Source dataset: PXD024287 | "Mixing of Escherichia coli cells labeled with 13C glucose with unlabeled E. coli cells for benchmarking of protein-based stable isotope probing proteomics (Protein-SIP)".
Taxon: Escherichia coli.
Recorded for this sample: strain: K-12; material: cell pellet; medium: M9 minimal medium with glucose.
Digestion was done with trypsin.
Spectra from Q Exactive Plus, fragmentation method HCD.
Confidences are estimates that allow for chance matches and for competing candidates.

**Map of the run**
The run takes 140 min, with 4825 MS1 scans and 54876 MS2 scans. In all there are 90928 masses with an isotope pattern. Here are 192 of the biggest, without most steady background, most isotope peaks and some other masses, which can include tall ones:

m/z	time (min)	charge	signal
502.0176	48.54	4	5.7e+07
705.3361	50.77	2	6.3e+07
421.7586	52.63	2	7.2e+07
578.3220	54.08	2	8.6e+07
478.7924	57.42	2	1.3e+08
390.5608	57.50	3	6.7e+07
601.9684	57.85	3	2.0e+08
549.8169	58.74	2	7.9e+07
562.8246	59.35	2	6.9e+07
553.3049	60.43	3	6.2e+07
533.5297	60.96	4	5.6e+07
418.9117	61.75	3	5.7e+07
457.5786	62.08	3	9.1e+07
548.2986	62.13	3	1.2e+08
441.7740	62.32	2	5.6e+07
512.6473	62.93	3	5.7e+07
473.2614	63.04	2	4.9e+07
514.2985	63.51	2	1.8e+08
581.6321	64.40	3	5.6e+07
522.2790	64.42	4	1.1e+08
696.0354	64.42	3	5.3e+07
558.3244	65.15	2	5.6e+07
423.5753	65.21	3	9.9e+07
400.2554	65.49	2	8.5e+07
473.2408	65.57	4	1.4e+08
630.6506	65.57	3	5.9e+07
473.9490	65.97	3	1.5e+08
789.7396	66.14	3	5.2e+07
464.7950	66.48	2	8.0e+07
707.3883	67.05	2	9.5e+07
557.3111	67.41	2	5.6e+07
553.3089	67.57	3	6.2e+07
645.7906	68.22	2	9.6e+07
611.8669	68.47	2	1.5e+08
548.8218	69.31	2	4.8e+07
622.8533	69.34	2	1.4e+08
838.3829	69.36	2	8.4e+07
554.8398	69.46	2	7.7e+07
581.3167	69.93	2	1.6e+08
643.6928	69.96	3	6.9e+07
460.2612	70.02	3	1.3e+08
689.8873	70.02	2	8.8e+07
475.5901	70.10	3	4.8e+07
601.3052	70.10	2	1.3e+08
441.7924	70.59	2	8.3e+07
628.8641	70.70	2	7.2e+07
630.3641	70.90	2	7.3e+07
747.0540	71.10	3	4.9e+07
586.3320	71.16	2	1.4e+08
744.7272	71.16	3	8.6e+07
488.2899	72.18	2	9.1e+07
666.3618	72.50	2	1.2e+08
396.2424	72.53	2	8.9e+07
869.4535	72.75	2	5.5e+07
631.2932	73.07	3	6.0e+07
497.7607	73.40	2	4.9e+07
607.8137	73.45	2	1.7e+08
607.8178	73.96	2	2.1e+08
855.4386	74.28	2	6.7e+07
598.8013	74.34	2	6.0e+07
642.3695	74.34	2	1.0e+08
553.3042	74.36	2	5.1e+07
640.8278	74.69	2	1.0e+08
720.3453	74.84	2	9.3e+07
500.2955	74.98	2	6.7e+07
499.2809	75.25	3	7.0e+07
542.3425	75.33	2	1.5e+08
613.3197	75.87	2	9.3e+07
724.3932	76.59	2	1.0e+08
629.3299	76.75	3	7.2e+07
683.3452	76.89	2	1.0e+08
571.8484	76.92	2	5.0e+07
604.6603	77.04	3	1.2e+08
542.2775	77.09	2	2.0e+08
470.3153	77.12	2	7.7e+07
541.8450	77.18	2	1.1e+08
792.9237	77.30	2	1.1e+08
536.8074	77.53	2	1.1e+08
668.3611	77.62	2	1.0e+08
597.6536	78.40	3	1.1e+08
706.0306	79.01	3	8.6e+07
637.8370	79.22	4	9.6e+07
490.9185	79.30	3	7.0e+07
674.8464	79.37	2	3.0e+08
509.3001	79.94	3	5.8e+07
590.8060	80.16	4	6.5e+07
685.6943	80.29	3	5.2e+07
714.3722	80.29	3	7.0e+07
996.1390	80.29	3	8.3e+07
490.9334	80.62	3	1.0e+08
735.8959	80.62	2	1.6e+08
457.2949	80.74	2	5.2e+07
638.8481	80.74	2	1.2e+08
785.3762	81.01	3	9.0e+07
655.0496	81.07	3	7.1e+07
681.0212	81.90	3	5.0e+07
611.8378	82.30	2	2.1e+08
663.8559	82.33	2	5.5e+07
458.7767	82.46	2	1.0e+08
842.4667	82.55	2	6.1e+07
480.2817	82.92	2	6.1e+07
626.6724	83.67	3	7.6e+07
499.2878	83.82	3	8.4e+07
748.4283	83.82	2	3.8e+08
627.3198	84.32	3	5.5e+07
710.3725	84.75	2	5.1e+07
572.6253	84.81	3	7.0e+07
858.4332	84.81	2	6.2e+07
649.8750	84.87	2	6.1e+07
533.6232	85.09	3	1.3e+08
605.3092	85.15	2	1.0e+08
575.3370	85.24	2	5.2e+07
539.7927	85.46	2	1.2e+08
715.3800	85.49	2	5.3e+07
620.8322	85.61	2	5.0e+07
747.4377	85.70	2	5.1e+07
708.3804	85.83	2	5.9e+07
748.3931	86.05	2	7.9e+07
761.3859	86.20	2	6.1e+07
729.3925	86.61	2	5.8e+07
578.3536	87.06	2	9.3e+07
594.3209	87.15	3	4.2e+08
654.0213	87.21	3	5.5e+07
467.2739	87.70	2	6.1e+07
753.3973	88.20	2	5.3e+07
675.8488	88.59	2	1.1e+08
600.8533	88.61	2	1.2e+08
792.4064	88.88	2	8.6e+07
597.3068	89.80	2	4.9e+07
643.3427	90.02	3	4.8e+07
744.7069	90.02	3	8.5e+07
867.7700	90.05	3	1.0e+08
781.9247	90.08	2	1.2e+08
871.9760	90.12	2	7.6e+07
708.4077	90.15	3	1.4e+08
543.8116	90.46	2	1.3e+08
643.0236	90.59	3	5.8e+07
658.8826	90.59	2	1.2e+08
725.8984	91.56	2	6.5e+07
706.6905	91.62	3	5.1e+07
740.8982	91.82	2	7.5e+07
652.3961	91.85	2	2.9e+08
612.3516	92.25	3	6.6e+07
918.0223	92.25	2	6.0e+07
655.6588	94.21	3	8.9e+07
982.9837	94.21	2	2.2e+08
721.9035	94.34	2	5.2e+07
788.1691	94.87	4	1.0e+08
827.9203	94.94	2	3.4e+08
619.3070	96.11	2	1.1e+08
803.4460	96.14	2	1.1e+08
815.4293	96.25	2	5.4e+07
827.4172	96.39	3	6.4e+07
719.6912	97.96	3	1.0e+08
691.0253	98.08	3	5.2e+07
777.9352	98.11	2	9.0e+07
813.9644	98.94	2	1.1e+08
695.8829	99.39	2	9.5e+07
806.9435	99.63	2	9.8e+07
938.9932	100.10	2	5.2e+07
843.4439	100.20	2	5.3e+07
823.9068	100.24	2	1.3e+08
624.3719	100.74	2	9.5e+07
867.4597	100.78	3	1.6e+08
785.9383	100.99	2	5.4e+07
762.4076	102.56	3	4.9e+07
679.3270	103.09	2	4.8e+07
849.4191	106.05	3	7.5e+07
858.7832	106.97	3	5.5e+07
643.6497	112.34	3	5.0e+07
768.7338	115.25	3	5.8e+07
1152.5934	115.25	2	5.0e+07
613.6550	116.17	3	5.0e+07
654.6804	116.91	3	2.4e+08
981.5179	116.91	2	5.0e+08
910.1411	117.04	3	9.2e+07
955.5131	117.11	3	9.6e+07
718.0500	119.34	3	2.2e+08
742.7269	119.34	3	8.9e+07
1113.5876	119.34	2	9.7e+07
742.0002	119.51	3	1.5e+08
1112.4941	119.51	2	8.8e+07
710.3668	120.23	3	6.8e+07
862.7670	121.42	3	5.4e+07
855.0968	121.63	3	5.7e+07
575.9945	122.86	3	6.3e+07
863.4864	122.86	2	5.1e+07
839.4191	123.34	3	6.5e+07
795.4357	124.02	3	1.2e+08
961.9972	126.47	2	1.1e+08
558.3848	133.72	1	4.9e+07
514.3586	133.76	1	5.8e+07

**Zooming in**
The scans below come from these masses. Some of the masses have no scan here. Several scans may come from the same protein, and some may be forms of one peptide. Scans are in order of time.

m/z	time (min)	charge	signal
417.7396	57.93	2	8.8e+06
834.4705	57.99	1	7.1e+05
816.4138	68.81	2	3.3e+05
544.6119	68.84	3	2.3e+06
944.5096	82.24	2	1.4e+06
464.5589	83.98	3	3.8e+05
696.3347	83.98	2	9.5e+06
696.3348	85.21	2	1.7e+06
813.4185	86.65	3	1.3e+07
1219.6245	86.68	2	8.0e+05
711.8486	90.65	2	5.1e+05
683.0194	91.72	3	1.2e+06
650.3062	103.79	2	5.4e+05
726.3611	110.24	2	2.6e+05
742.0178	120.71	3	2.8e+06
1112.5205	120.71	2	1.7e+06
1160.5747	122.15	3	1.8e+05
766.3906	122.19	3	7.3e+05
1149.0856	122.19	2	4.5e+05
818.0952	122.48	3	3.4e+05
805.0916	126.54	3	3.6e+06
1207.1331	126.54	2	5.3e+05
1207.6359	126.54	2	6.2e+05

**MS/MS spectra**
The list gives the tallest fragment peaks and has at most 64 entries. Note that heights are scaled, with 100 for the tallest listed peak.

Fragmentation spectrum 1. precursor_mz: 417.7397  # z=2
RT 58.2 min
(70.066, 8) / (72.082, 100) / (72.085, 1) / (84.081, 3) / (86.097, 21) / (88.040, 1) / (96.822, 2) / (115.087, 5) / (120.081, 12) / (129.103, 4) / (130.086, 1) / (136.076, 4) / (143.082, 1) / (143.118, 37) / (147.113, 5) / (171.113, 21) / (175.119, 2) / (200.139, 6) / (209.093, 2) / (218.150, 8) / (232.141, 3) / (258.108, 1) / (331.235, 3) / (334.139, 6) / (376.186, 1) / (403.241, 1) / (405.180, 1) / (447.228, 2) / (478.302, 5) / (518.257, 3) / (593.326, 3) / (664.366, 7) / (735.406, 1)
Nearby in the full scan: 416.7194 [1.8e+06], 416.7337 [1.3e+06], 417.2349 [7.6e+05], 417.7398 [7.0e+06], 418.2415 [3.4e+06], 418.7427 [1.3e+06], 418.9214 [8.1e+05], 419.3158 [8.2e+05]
First choice: VAADFLAK
Assignment confidence: 0.99
Protein: Aspartate aminotransferase (aspC, P00509)
What each peak is: [(72.08, "imm(V)"), (84.08, "imm(K-NH3)"), (86.10, "imm(L/I)"), (88.04, "imm(D)"), (115.09, "AA-CO internal"), (120.08, "imm(F)"), (129.10, "y1-H2O+"), (130.09, "y1-NH3+"), (143.08, "AA internal"), (143.12, "a2+"), (147.11, "y1+"), (171.11, "b2+"), (200.14, "y2-H2O+"), (218.15, "y2+"), (258.11, "AAD internal"), (331.24, "y3+"), (334.14, "ADF internal"), (376.19, "DFL internal"), (405.18, "AADF internal"), (478.30, "y4+"), (593.33, "y5+"), (664.37, "y6+"), (735.41, "y7+")]

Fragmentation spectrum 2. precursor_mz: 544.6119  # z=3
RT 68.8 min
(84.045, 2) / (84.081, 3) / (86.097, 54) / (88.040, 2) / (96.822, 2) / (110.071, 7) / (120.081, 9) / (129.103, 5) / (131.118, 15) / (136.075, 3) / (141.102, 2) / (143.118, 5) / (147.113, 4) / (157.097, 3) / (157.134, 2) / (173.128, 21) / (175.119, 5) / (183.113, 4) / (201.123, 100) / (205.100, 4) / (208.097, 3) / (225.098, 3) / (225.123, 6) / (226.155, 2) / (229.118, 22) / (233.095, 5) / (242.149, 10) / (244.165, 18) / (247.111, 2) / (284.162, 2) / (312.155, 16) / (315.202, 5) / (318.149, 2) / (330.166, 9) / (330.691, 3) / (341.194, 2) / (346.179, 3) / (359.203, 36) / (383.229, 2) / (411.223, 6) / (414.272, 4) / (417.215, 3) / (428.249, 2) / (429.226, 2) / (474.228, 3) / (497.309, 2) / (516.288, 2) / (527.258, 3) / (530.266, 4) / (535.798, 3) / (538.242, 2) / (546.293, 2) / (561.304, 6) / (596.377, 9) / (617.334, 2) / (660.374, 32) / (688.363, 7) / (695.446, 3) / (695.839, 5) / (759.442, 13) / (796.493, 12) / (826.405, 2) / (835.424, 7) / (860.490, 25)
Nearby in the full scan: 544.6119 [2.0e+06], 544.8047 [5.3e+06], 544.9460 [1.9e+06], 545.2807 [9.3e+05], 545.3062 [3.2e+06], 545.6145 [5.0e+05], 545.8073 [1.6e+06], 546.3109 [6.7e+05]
First choice: LQTMVSHFTIDPSR
Assignment confidence: 0.99
Protein: Universal stress protein G (uspG, Q8XBT3)
What each peak is: [(84.05, "imm(Q-NH3)"), (86.10, "imm(L/I)"), (88.04, "imm(D)"), (110.07, "imm(H)"), (120.08, "imm(F)"), (175.12, "y1+"), (225.12, "b2-NH3+"), (242.15, "b2+"), (315.20, "a3+"), (318.15, "MVS internal"), (341.19, "y3-H2O+"), (359.20, "y3+"), (474.23, "y4+"), (530.27, "y9++"), (688.36, "y6+"), (695.84, "y12++"), (835.42, "y7+")]
Looks chimeric with: DITVVM[+15.9949]VAPK (2+, m/z 544.80): y1+ 147.11, b2+ 229.12, y2+ 244.17, b3+ 330.17, y4+ 414.27, y5+ 561.30, y6+ 660.37, y7+ 759.44, y8+ 860.49

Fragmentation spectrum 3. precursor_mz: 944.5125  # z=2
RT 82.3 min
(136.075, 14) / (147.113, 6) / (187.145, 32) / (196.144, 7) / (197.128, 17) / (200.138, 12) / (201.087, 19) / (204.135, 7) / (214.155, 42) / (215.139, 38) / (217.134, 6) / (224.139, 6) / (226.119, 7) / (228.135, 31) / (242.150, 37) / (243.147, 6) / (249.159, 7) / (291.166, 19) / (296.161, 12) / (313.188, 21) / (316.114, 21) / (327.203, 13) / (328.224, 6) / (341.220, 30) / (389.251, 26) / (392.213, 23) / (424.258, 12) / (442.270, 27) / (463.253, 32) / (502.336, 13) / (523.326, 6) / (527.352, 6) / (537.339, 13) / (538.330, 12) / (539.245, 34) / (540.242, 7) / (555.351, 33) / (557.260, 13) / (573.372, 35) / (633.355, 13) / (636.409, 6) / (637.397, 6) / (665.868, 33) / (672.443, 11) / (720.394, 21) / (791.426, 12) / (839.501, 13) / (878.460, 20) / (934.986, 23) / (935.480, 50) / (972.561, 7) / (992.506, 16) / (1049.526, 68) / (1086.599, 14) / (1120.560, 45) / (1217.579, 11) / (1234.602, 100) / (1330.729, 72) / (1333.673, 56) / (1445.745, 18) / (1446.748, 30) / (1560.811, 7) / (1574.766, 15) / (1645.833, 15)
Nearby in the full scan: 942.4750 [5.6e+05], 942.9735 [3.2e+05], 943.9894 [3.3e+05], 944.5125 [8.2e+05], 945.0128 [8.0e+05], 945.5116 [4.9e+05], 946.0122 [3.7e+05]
First choice: TILNLVNAGNSASGLATSGK
Assignment confidence: 0.99
Protein: Antigen 43 (flu, P39180)
What each peak is: [(147.11, "y1+"), (187.15, "a2+"), (197.13, "b2-H2O+"), (200.14, "LN-CO internal"), (204.14, "y2+"), (215.14, "b2+"), (228.14, "LN internal"), (291.17, "y3+"), (327.20, "NLV internal"), (328.22, "b3+"), (341.22, "ILN internal"), (392.21, "y4+"), (424.26, "b4-H2O+"), (442.27, "b4+"), (463.25, "y5+"), (537.34, "b5-H2O+"), (538.33, "b5-NH3+"), (555.35, "b5+"), (633.36, "y7+"), (636.41, "b6-H2O+"), (637.40, "b6-NH3+"), (720.39, "y8+"), (791.43, "y9+"), (839.50, "b8+"), (878.46, "y10+"), (992.51, "y11+"), (1049.53, "y12+"), (1120.56, "y13+"), (1217.58, "y14-NH3+"), (1234.60, "y14+"), (1333.67, "y15+"), (1446.75, "y16+"), (1560.81, "y17+")]
Looks chimeric with: QLAEDPFNNWVALNKK (2+, m/z 943.99): b2+ 242.15, b3+ 313.19, y3+ 389.25, y4+ 502.34, b5+ 557.26, y5+ 573.37, y6+ 672.44, y8+ 972.56, y11+ 1330.73, y14+ 1645.83

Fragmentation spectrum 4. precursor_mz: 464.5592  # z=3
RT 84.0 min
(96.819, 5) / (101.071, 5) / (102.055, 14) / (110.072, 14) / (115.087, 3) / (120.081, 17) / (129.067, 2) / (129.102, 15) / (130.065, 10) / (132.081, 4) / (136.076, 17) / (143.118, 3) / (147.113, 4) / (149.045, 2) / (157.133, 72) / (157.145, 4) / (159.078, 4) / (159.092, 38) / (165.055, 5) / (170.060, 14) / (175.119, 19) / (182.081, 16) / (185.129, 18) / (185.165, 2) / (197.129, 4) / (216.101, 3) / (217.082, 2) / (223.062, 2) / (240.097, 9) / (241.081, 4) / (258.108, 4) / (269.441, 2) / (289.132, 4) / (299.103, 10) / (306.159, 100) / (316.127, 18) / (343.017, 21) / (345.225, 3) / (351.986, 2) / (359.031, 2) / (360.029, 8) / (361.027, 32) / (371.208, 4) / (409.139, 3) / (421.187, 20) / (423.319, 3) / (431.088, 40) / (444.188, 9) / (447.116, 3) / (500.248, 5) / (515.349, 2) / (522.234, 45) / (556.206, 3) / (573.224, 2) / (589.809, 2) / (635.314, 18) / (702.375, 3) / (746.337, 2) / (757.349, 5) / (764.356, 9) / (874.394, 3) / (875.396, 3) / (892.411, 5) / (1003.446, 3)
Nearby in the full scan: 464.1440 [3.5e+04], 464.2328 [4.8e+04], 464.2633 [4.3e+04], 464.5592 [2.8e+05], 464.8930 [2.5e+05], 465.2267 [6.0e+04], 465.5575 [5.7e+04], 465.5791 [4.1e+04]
First choice: AIWEQELTDMR
Assignment confidence: 0.99
Protein: Aspartate aminotransferase (aspC, P00509)
What each peak is: [(101.07, "imm(Q)"), (102.06, "imm(E)"), (157.13, "a2+"), (159.09, "imm(W)"), (175.12, "y1+"), (185.13, "b2+"), (217.08, "TD internal"), (240.10, "EQ-H2O internal"), (258.11, "EQ internal"), (289.13, "y2-NH3+"), (306.16, "y2+"), (316.13, "WE internal"), (371.21, "b3+"), (421.19, "y3+"), (444.19, "WEQ internal"), (500.25, "b4+"), (522.23, "y4+"), (635.31, "y5+"), (746.34, "y6-H2O+"), (757.35, "b6+"), (764.36, "y6+"), (874.39, "y7-H2O+"), (875.40, "y7-NH3+"), (892.41, "y7+"), (1003.45, "y8-H2O+")]

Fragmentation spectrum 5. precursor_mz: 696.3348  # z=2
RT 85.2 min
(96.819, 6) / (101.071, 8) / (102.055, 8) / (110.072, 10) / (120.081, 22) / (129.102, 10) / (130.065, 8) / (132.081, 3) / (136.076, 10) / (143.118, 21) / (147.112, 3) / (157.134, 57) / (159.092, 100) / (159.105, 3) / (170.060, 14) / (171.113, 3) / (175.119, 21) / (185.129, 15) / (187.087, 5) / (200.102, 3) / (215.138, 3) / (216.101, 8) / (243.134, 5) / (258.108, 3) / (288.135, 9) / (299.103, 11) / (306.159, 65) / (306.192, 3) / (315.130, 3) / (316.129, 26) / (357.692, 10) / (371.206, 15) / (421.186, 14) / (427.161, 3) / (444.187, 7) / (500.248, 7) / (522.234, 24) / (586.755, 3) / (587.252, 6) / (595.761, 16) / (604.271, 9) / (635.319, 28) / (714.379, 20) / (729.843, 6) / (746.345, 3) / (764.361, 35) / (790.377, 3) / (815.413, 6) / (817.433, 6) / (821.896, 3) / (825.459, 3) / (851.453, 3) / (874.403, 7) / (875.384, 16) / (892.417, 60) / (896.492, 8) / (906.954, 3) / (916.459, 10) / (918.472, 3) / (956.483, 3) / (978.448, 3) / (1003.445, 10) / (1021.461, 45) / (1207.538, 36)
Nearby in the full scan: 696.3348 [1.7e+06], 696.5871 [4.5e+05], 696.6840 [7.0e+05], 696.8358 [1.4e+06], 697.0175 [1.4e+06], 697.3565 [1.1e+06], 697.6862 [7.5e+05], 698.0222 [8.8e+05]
The same neutral mass as scan 4, in a different charge state. The peaks in common include scan 4's b4+, y1+, y2+, y3+, y4+, y5+, y6+ and y7+.
First choice: AIWEQELTDMR
Assignment confidence: 0.99
Protein: Aspartate aminotransferase (aspC, P00509)
What each peak is: [(101.07, "imm(Q)"), (102.06, "imm(E)"), (157.13, "a2+"), (159.09, "imm(W)"), (175.12, "y1+"), (185.13, "b2+"), (215.14, "LT internal"), (243.13, "EL internal"), (258.11, "EQ internal"), (288.14, "WE-CO internal"), (306.16, "y2+"), (316.13, "WE internal"), (371.21, "b3+"), (421.19, "y3+"), (444.19, "WEQ internal"), (500.25, "b4+"), (522.23, "y4+"), (595.76, "y9-NH3++"), (604.27, "y9++"), (635.32, "y5+"), (746.35, "y6-H2O+"), (764.36, "y6+"), (874.40, "y7-H2O+"), (875.38, "y7-NH3+"), (892.42, "y7+"), (1003.45, "y8-H2O+"), (1021.46, "y8+"), (1207.54, "y9+")]

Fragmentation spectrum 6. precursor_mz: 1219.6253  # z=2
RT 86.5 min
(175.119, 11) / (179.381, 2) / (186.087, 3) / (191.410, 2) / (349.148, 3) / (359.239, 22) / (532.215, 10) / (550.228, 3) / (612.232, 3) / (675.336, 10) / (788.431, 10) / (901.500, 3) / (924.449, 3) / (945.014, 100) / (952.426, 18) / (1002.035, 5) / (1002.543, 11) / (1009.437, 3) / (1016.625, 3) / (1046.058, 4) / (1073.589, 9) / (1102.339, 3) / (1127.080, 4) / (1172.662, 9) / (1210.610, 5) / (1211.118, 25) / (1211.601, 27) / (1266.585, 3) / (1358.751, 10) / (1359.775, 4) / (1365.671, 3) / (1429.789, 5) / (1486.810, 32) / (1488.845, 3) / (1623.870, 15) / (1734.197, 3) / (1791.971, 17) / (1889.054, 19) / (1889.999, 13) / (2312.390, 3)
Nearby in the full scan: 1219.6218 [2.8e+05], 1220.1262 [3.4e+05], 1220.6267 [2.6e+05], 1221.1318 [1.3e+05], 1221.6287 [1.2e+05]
First choice: ANYSNPPAHGASVVATILSNDALR
Assignment confidence: 0.99
Protein: Aspartate aminotransferase (aspC, P00509)
What each peak is: [(175.12, "y1+"), (186.09, "b2+"), (349.15, "b3+"), (359.24, "y3+"), (532.22, "b5-H2O+"), (550.23, "b5+"), (675.34, "y6+"), (788.43, "y7+"), (901.50, "y8+"), (945.01, "y19++"), (952.43, "b9+"), (1002.04, "y20++"), (1002.54, "y9+"), (1009.44, "b10+"), (1073.59, "y10+"), (1127.08, "y22++"), (1172.66, "y11+"), (1210.61, "prec-H2O++"), (1211.12, "prec-NH3++"), (1266.59, "b13+"), (1358.75, "y13+"), (1365.67, "b14+"), (1429.79, "y14+"), (1486.81, "y15+"), (1623.87, "y16+"), (1791.97, "y18+"), (1889.05, "y19+")]

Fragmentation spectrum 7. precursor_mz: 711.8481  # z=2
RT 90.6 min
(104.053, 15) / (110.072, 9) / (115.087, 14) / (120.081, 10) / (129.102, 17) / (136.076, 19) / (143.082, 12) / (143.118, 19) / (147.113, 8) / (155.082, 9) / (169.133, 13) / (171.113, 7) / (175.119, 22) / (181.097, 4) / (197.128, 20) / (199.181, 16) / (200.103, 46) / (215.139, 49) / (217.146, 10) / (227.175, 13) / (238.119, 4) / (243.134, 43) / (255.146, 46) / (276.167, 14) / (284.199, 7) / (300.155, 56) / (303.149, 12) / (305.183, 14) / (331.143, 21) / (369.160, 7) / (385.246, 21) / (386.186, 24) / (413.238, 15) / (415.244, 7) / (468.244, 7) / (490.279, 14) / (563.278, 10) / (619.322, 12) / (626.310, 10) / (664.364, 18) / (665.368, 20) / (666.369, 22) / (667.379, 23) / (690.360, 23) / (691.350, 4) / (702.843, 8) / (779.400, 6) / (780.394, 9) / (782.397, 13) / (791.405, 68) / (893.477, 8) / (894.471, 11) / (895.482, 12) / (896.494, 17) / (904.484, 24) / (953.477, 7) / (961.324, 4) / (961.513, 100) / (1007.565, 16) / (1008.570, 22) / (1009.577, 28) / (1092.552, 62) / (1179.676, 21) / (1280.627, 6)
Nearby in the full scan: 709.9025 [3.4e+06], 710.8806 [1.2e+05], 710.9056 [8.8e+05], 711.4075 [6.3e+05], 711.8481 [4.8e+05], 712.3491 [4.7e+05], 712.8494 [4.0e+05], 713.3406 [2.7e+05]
First choice: AAGMMGLTAEMLAR
Assignment confidence: 0.99
Protein: 3-ketoacyl-CoA thiolase (fadA, Q8X8J4)
What each peak is: [(104.05, "imm(M)"), (115.09, "a2+"), (143.08, "b2+"), (175.12, "y1+"), (200.10, "b3+"), (303.15, "a4+"), (331.14, "b4+"), (490.28, "y4+"), (619.32, "y5+"), (690.36, "y6+"), (702.84, "prec-H2O++"), (791.41, "y7+"), (904.48, "y8+"), (961.51, "y9+"), (1092.55, "y10+")]

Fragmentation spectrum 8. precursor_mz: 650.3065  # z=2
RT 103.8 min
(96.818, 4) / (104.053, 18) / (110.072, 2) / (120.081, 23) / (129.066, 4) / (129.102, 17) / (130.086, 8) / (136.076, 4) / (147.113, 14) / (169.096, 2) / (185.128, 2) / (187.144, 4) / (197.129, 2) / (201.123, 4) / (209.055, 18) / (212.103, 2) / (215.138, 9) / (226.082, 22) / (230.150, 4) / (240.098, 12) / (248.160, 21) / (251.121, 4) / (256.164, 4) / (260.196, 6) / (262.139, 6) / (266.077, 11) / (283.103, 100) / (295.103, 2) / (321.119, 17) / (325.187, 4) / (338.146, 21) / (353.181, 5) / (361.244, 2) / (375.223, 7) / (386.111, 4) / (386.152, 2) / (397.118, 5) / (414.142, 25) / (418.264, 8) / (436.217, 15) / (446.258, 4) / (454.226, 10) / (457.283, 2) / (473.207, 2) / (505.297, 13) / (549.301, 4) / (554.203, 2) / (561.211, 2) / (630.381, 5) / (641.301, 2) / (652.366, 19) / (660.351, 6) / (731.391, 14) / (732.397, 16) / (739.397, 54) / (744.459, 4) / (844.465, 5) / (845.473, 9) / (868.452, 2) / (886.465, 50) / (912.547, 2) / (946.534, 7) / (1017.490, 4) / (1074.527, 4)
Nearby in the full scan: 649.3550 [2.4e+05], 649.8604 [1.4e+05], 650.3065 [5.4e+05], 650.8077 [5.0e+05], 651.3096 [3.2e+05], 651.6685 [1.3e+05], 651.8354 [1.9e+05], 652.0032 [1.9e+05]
First choice: [-17.0265]-QNGMFSFSGLTK
Assignment confidence: 0.99
Protein: Aspartate aminotransferase (aspC, P00509)
What each peak is: [(104.05, "imm(M)"), (120.08, "imm(F)"), (129.10, "y1-H2O+"), (130.09, "y1-NH3+"), (147.11, "y1+"), (187.14, "LT-CO internal"), (197.13, "LT-H2O internal"), (209.06, "b2-NH3+"), (215.14, "LT internal"), (226.08, "b2+"), (230.15, "y2-H2O+"), (248.16, "y2+"), (266.08, "b3-NH3+"), (283.10, "b3+"), (361.24, "y3+"), (397.12, "b4-NH3+"), (414.14, "b4+"), (418.26, "y4+"), (505.30, "y5+"), (561.21, "b5+"), (641.30, "prec-H2O++"), (652.37, "y6+"), (739.40, "y7+"), (868.45, "y8-H2O+"), (886.47, "y8+"), (1074.53, "y10+")]

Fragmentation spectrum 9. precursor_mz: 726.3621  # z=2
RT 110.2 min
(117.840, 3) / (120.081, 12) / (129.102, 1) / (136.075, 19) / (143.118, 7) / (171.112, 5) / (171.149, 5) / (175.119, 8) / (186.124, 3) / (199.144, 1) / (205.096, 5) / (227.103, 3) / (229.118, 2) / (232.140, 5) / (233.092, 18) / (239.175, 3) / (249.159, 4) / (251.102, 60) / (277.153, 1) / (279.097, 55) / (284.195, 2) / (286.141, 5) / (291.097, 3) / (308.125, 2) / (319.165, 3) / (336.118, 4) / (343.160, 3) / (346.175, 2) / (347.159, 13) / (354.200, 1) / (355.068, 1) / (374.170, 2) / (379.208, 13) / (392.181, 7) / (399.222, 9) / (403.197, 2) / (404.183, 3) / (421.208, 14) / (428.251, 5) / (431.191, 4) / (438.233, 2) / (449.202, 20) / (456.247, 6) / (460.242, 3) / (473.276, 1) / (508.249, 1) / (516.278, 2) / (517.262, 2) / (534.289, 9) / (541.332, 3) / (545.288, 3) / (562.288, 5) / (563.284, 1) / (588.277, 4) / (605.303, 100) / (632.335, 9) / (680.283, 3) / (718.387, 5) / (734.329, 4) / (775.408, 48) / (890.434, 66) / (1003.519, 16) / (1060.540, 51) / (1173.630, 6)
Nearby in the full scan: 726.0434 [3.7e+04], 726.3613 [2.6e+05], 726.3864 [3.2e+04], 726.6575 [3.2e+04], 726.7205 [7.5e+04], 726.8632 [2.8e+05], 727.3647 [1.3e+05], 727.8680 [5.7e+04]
First choice: N[+0.9840]YLGIDGIPEFGR
Assignment confidence: 0.99
Protein: Aspartate aminotransferase (aspC, P00509)
What each peak is: [(120.08, "imm(F)"), (136.08, "imm(Y)"), (143.12, "LG-CO internal"), (171.11, "LG internal"), (175.12, "y1+"), (205.10, "FG internal"), (227.10, "PE internal"), (229.12, "ID internal"), (232.14, "y2+"), (249.16, "YL-CO internal"), (251.10, "a2+"), (277.15, "YL internal"), (279.10, "b2+"), (284.20, "LGI internal"), (286.14, "GID internal"), (343.16, "GIDG internal"), (374.17, "b3-H2O+"), (379.21, "y3+"), (392.18, "b3+"), (399.22, "LGID internal"), (421.21, "a4+"), (431.19, "b4-H2O+"), (449.20, "b4+"), (508.25, "y4+"), (534.29, "a5+"), (562.29, "b5+"), (588.28, "y5-NH3+"), (605.30, "y5+"), (718.39, "y6+"), (734.33, "b7+"), (775.41, "y7+"), (890.43, "y8+"), (1003.52, "y9+"), (1060.54, "y10+"), (1173.63, "y11+")]

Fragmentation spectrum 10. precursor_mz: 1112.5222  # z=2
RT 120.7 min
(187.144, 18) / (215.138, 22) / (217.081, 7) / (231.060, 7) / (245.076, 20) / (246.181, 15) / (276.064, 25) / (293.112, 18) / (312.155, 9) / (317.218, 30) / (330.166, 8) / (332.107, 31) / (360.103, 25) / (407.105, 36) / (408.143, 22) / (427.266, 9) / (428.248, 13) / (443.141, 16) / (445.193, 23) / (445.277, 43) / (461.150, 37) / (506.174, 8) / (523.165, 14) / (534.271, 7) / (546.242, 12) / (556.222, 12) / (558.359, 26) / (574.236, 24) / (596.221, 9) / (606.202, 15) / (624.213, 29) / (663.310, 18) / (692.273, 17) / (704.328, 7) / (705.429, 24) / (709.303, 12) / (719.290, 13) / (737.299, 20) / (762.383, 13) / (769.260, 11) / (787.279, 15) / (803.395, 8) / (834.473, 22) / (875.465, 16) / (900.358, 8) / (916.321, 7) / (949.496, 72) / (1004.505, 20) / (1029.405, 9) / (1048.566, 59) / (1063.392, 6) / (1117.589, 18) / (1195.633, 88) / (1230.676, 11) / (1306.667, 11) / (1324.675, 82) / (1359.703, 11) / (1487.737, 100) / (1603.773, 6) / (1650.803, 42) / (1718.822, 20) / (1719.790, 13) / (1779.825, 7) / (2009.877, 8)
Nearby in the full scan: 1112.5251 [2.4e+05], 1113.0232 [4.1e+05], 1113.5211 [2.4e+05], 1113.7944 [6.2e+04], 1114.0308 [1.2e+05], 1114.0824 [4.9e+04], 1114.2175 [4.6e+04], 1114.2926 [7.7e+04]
First choice: ITDDEYYEFVDEFIQAVK
Assignment confidence: 0.99
Protein: NAD-dependent malic enzyme (maeA, P26616)
What each peak is: [(187.14, "a2+"), (215.14, "b2+"), (217.08, "TD internal"), (231.06, "DD internal"), (245.08, "DE internal"), (246.18, "y2+"), (293.11, "EY internal"), (312.16, "b3-H2O+"), (317.22, "y3+"), (330.17, "b3+"), (332.11, "TDD internal"), (360.10, "DDE internal"), (427.27, "y4-H2O+"), (428.25, "y4-NH3+"), (445.19, "b4+"), (445.28, "y4+"), (461.15, "TDDE internal"), (523.17, "DDEY internal"), (546.24, "a5+"), (556.22, "b5-H2O+"), (558.36, "y5+"), (574.24, "b5+"), (705.43, "y6+"), (709.30, "a6+"), (719.29, "b6-H2O+"), (737.30, "b6+"), (834.47, "y7+"), (900.36, "b7+"), (949.50, "y8+"), (1029.41, "b8+"), (1048.57, "y9+"), (1195.63, "y10+"), (1306.67, "y11-H2O+"), (1324.68, "y11+"), (1487.74, "y12+"), (1650.80, "y13+")]
Looks chimeric with: C[+57.0215]DMVDDEELLELVEMEVR (2+, m/z 1112.50): b2+ 276.06, b3+ 407.11, b4+ 506.17, y4+ 534.27, y5+ 663.31, y6+ 762.38, y7+ 875.47, y8+ 1004.51, y9+ 1117.59, y10+ 1230.68, y14+ 1718.82

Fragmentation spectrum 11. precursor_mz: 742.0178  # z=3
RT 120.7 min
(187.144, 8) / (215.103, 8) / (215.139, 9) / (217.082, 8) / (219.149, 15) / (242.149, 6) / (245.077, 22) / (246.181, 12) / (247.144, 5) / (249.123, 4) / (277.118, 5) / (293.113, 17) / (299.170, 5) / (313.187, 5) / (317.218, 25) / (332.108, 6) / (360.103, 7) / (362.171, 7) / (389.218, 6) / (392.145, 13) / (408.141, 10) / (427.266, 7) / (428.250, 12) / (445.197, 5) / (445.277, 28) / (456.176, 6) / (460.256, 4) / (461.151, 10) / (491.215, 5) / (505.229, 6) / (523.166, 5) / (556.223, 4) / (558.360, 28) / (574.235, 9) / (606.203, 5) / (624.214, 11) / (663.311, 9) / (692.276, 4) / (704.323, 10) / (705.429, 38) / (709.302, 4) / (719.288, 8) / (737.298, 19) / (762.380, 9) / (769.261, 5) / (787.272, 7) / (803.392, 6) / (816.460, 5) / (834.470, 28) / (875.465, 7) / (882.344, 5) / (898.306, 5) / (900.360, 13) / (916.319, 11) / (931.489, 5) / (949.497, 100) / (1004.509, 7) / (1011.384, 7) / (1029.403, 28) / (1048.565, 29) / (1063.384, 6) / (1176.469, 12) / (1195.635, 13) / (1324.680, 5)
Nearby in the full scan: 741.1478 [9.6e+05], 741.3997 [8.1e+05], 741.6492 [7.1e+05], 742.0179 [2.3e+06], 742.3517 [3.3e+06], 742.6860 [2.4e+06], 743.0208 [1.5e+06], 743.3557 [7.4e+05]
The same neutral mass as scan 10, in a different charge state and at about the same time. Recurring here: scan 10's y4+, y5+, y6+, y7+, y8+, y9+, y10+ and y11+.
First choice: ITDDEYYEFVDEFIQAVK
Assignment confidence: 0.99
Protein: NAD-dependent malic enzyme (maeA, P26616)
What each peak is: [(187.14, "a2+"), (215.10, "VD internal"), (215.14, "b2+"), (217.08, "TD internal"), (219.15, "FV-CO internal"), (242.15, "IQ internal"), (245.08, "DE internal"), (246.18, "y2+"), (247.14, "FV internal"), (249.12, "EF-CO internal"), (277.12, "EF internal"), (293.11, "EY internal"), (299.17, "QAV internal"), (313.19, "IQA internal"), (317.22, "y3+"), (332.11, "TDD internal"), (360.10, "DDE internal"), (362.17, "FVD internal"), (389.22, "FIQ internal"), (392.15, "DEF internal"), (408.14, "DEY internal"), (427.27, "y4-H2O+"), (428.25, "y4-NH3+"), (445.20, "b4+"), (445.28, "y4+"), (456.18, "EYY internal"), (460.26, "FIQA internal"), (461.15, "TDDE internal"), (491.22, "EFVD internal"), (505.23, "DEFI internal"), (523.17, "DDEY internal"), (556.22, "b5-H2O+"), (558.36, "y5+"), (574.24, "b5+"), (704.32, "y17+++"), (705.43, "y6+"), (709.30, "a6+"), (719.29, "b6-H2O+"), (737.30, "b6+"), (816.46, "y7-H2O+"), (834.47, "y7+"), (882.34, "b7-H2O+"), (900.36, "b7+"), (931.49, "y8-H2O+"), (949.50, "y8+"), (1011.38, "b8-H2O+"), (1029.40, "b8+"), (1048.57, "y9+"), (1176.47, "b9+"), (1195.64, "y10+"), (1324.68, "y11+")]
Looks chimeric with: C[+57.0215]DMVDDEELLELVEMEVR (3+, m/z 742.00): y5+ 663.31, y6+ 762.38, y7+ 875.47, y8+ 1004.51

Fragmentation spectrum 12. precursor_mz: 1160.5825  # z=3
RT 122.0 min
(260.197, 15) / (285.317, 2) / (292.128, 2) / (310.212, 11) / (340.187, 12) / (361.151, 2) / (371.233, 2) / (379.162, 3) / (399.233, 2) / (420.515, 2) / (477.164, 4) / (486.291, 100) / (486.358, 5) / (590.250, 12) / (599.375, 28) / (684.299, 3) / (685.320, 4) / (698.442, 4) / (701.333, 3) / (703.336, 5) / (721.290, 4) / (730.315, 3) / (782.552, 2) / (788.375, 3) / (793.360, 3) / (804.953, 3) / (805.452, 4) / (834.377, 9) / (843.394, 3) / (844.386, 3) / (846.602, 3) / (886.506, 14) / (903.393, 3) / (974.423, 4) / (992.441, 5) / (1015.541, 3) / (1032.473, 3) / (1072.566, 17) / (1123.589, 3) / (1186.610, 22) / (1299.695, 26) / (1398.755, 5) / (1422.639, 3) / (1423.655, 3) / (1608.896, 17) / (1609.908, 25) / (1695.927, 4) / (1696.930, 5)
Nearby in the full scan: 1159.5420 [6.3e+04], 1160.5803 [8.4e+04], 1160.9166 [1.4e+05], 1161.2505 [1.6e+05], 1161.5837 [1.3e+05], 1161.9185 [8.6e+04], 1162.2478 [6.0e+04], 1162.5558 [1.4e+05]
First choice: ITDEMLMSASETLAQYSPLVLNGEGMVLPELK
Assignment confidence: 0.99
Protein: NAD-dependent malic enzyme (maeA, P26616)
What each peak is: [(260.20, "y2+"), (292.13, "QY internal"), (310.21, "PLV internal"), (340.19, "LPE internal"), (361.15, "QYS-H2O internal"), (371.23, "y3-H2O+"), (379.16, "QYS internal"), (477.16, "TDEM internal"), (486.29, "y4+"), (590.25, "b5+"), (599.38, "y5+"), (685.32, "b6-H2O+"), (698.44, "y6+"), (703.34, "b6+"), (804.95, "y15++"), (805.45, "y15++ M+1"), (834.38, "b7+"), (886.51, "y8+"), (903.39, "b8-H2O+"), (974.42, "b9-H2O+"), (992.44, "b9+"), (1015.54, "y9+"), (1072.57, "y10+"), (1186.61, "y11+"), (1299.70, "y12+"), (1398.76, "y13+"), (1422.64, "b13+"), (1608.90, "y15+"), (1609.91, "y15+ M+1"), (1695.93, "y16+"), (1696.93, "y16+ M+1")]

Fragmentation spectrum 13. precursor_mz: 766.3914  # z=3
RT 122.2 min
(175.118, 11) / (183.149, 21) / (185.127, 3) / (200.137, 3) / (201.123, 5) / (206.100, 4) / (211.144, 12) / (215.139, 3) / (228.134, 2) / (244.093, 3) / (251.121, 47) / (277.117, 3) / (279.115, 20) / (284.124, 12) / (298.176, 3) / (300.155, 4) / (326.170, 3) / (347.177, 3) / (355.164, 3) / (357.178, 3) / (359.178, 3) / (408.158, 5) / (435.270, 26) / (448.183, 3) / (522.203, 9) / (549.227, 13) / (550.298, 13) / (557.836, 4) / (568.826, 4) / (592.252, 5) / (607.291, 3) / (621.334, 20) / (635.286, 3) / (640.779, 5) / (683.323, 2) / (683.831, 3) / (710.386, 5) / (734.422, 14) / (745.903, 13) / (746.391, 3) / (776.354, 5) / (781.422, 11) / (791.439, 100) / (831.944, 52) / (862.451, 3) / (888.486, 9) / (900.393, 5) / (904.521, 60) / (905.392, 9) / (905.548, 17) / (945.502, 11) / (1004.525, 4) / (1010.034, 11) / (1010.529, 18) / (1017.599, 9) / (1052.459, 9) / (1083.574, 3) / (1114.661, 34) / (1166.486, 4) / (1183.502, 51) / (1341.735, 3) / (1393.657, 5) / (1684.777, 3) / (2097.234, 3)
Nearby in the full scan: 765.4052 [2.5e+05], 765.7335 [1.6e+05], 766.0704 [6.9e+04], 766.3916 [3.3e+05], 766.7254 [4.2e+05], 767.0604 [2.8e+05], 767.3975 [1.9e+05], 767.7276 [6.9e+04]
First choice: MFENITAAPADPILGLADLFR plus a sodium ion in place of a proton (+21.982 Da), site not determined
Assignment confidence: 0.90
Protein: Aspartate aminotransferase (aspC, P00509)
What each peak is: [(175.12, "y1+"), (183.15, "PI-CO internal"), (185.13, "LA internal"), (200.14, "NI-CO internal"), (211.14, "PI internal"), (215.14, "IT internal"), (228.13, "NI internal"), (244.09, "EN internal"), (251.12, "a2+"), (277.12, "FE internal"), (279.12, "b2+"), (300.16, "LAD internal"), (357.18, "ENI internal"), (408.16, "b3+"), (435.27, "y3+"), (522.20, "b4+"), (550.30, "y4+"), (557.84, "y10++"), (607.29, "a5+"), (621.33, "y5+"), (635.29, "b5+"), (710.39, "y13++"), (734.42, "y6+"), (745.90, "y14++"), (781.42, "y15++"), (791.44, "y7+"), (831.94, "y16++"), (888.49, "y17++"), (904.52, "y8+"), (945.50, "y18++"), (1010.03, "y19++"), (1010.53, "y19++ M+1"), (1017.60, "y9+"), (1083.57, "y20++"), (1114.66, "y10+"), (1166.49, "b11-NH3+"), (1183.50, "b11+"), (1393.66, "b13+")]

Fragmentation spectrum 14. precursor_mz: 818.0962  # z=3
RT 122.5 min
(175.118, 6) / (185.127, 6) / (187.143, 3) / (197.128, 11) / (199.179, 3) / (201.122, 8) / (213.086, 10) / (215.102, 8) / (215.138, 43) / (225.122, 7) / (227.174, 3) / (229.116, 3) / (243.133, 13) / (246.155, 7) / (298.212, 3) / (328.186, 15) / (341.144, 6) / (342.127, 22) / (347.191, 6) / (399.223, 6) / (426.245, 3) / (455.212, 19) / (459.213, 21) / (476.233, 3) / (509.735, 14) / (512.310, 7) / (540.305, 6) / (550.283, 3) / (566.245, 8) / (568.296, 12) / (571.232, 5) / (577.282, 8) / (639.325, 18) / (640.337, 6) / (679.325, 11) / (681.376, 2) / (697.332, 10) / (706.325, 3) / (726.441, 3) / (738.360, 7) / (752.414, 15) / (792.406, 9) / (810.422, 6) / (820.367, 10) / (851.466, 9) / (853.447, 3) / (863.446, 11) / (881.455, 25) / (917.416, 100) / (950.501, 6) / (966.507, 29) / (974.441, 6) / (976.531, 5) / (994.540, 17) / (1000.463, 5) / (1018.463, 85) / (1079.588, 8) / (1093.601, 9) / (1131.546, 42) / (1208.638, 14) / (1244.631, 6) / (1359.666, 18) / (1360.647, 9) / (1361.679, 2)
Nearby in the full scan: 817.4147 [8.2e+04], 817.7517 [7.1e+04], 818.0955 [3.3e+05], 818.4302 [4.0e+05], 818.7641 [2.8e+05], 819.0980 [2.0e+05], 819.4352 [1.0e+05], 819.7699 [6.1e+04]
First choice: ELPDELLALVDIITPNETEAEK
Assignment confidence: 0.99
Protein: Ribokinase (rbsK, P0A9J7)
What each peak is: [(185.13, "LA internal"), (199.18, "LL-CO internal"), (201.12, "DI-CO internal"), (213.09, "PD internal"), (215.10, "VD internal"), (215.14, "a2+"), (225.12, "b2-H2O+"), (227.17, "LL internal"), (229.12, "DI internal"), (243.13, "b2+"), (298.21, "LLA internal"), (328.19, "LVD internal"), (341.14, "PNE internal"), (342.13, "PDE internal"), (347.19, "y3+"), (399.22, "ALVD internal"), (455.21, "b4+"), (459.21, "y8++"), (476.23, "y4+"), (509.74, "y9++"), (566.25, "b5-H2O+"), (568.30, "PDELL internal"), (571.23, "PNETE internal"), (577.28, "y5+"), (679.33, "b6-H2O+"), (697.33, "b6+"), (706.33, "y6+"), (792.41, "b7-H2O+"), (810.42, "b7+"), (820.37, "y7+"), (863.45, "b8-H2O+"), (881.46, "b8+"), (917.42, "y8+"), (976.53, "b9-H2O+"), (994.54, "b9+"), (1000.46, "y9-H2O+"), (1018.46, "y9+"), (1093.60, "b10+"), (1131.55, "y10+"), (1208.64, "b11+"), (1244.63, "y11+"), (1359.67, "y12+")]

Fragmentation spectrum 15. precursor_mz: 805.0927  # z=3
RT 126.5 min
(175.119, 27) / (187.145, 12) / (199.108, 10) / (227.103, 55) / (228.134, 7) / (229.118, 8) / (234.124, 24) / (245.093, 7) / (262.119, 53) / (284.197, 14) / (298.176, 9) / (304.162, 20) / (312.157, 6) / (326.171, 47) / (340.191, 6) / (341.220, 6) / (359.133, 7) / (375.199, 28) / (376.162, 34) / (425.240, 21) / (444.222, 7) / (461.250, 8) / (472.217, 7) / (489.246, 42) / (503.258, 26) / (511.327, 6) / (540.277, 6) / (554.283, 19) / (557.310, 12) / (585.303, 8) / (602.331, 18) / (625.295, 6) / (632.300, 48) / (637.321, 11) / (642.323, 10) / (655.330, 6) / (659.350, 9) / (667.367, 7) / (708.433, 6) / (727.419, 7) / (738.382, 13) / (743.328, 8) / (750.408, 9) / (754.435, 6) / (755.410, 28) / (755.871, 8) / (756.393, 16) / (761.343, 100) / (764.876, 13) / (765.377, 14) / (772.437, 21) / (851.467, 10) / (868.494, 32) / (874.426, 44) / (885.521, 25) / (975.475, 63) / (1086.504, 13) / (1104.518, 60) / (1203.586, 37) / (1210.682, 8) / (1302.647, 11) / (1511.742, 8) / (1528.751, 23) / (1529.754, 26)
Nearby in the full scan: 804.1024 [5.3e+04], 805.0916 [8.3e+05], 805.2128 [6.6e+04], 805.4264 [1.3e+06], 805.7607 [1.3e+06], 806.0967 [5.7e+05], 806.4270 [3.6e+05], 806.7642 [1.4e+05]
First choice: NFNLLGLLPEVVETIEEQAER
Assignment confidence: 0.99
Protein: NAD-dependent malic enzyme (maeA, P26616)
What each peak is: [(175.12, "y1+"), (199.11, "PE-CO internal"), (227.10, "PE internal"), (228.13, "NL internal"), (229.12, "EV internal"), (234.12, "a2+"), (245.09, "b2-NH3+"), (262.12, "b2+"), (284.20, "LLG internal"), (304.16, "y2+"), (326.17, "PEV internal"), (341.22, "NLL internal"), (359.13, "b3-NH3+"), (375.20, "y3+"), (376.16, "b3+"), (425.24, "PEVV internal"), (461.25, "a4+"), (472.22, "b4-NH3+"), (489.25, "b4+"), (503.26, "y4+"), (554.28, "PEVVE internal"), (585.30, "b5-NH3+"), (602.33, "b5+"), (632.30, "y5+"), (642.32, "b6-NH3+"), (655.33, "PEVVET internal"), (659.35, "b6+"), (743.33, "y6-H2O+"), (755.41, "b7-NH3+"), (755.87, "y13-H2O++"), (761.34, "y6+"), (764.88, "y13++"), (765.38, "y13++ M+1"), (772.44, "b7+"), (868.49, "b8-NH3+"), (874.43, "y7+"), (885.52, "b8+"), (975.48, "y8+"), (1086.50, "y9-H2O+"), (1104.52, "y9+"), (1203.59, "y10+"), (1210.68, "b11+"), (1302.65, "y11+"), (1528.75, "y13+"), (1529.75, "y13+ M+1")]

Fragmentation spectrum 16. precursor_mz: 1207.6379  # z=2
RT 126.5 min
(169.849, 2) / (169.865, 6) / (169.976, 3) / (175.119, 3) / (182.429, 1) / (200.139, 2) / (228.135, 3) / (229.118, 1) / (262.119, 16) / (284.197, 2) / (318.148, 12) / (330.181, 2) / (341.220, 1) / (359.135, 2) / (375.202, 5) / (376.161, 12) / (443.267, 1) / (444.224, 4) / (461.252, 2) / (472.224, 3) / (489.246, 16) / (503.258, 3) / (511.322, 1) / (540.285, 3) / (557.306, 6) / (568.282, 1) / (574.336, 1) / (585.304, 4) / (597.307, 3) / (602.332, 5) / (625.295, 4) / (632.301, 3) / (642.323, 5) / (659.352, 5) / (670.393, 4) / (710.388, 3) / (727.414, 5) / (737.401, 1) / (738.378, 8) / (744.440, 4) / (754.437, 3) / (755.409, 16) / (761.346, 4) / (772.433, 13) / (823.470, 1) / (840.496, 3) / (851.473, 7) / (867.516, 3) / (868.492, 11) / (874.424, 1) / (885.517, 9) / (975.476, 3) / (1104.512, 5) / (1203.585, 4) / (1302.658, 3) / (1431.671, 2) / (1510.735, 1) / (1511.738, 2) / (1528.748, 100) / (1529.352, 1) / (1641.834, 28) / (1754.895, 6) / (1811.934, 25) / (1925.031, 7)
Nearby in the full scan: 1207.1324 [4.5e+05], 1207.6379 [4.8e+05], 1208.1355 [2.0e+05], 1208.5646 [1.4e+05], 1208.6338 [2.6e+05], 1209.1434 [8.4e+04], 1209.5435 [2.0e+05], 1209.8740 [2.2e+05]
First choice: NFNLLGLLPEVVETIEEQAER selected as M+1
Assignment confidence: 0.99
Protein: NAD-dependent malic enzyme (maeA, P26616)
What each peak is: [(175.12, "y1+"), (200.14, "NL-CO internal"), (228.14, "NL internal"), (229.12, "EV internal"), (262.12, "b2+"), (284.20, "LLG internal"), (341.22, "NLL internal"), (359.14, "b3-NH3+"), (375.20, "y3+"), (376.16, "b3+"), (461.25, "a4+"), (472.22, "b4-NH3+"), (489.25, "b4+"), (503.26, "y4+"), (574.34, "a5+"), (585.30, "b5-NH3+"), (602.33, "b5+"), (632.30, "y5+"), (642.32, "b6-NH3+"), (659.35, "b6+"), (744.44, "a7+"), (754.44, "b7-H2O+"), (755.41, "b7-NH3+"), (761.35, "y6+"), (772.43, "b7+"), (867.52, "b8-H2O+"), (868.49, "b8-NH3+"), (874.42, "y7+"), (885.52, "b8+"), (975.48, "y8+"), (1104.51, "y9+"), (1203.59, "y10+"), (1302.66, "y11+"), (1431.67, "y12+"), (1510.74, "y13-H2O+"), (1511.74, "y13-NH3+"), (1528.75, "y13+"), (1641.83, "y14+"), (1754.90, "y15+"), (1811.93, "y16+"), (1925.03, "y17+")]

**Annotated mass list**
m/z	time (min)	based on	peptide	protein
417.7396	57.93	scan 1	VAADFLAK	aspC
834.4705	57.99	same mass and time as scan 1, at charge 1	VAADFLAK	aspC
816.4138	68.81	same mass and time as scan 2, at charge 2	LQTMVSHFTIDPSR	uspG
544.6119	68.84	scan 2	LQTMVSHFTIDPSR	uspG
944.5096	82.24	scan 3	TILNLVNAGNSASGLATSGK	flu
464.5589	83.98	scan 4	AIWEQELTDMR	aspC
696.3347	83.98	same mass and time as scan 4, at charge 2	AIWEQELTDMR	aspC
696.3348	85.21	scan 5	AIWEQELTDMR	aspC
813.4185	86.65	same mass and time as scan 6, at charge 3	ANYSNPPAHGASVVATILSNDALR	aspC
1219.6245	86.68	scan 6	ANYSNPPAHGASVVATILSNDALR	aspC
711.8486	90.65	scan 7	AAGMMGLTAEMLAR	fadA
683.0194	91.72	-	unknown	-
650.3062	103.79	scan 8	[-17.0265]-QNGMFSFSGLTK	aspC
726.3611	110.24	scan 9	N[+0.9840]YLGIDGIPEFGR	aspC
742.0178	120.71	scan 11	ITDDEYYEFVDEFIQAVK	maeA
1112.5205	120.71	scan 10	ITDDEYYEFVDEFIQAVK	maeA
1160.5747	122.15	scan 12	ITDEMLMSASETLAQYSPLVLNGEGMVLPELK	maeA
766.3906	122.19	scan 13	MFENITAAPADPILGLADLFR + a sodium ion in place of a proton (+21.982 Da) (site open)	aspC
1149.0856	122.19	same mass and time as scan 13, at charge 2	MFENITAAPADPILGLADLFR with a sodium ion in place of a proton (+21.982 Da) (unlocalised)	aspC
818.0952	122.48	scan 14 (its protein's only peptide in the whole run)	ELPDELLALVDIITPNETEAEK	rbsK (rests on one peptide)
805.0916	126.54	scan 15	NFNLLGLLPEVVETIEEQAER	maeA
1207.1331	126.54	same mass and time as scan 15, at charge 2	NFNLLGLLPEVVETIEEQAER	maeA
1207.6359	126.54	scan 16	NFNLLGLLPEVVETIEEQAER selected as M+1	maeA

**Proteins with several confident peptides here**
- Scans 1, 4, 5, 6, 8, 9 and 13: 6 peptides of Aspartate aminotransferase (aspC, P00509). These scans cover residues 1-21, 64-76, 109-116, 281-315 and 344-355 of its 396 residues.
- Scans 10, 11, 12, 15 and 16: 3 peptides of NAD-dependent malic enzyme (maeA, P26616). These scans cover residues 39-59, 218-235 and 482-513 of its 565 residues.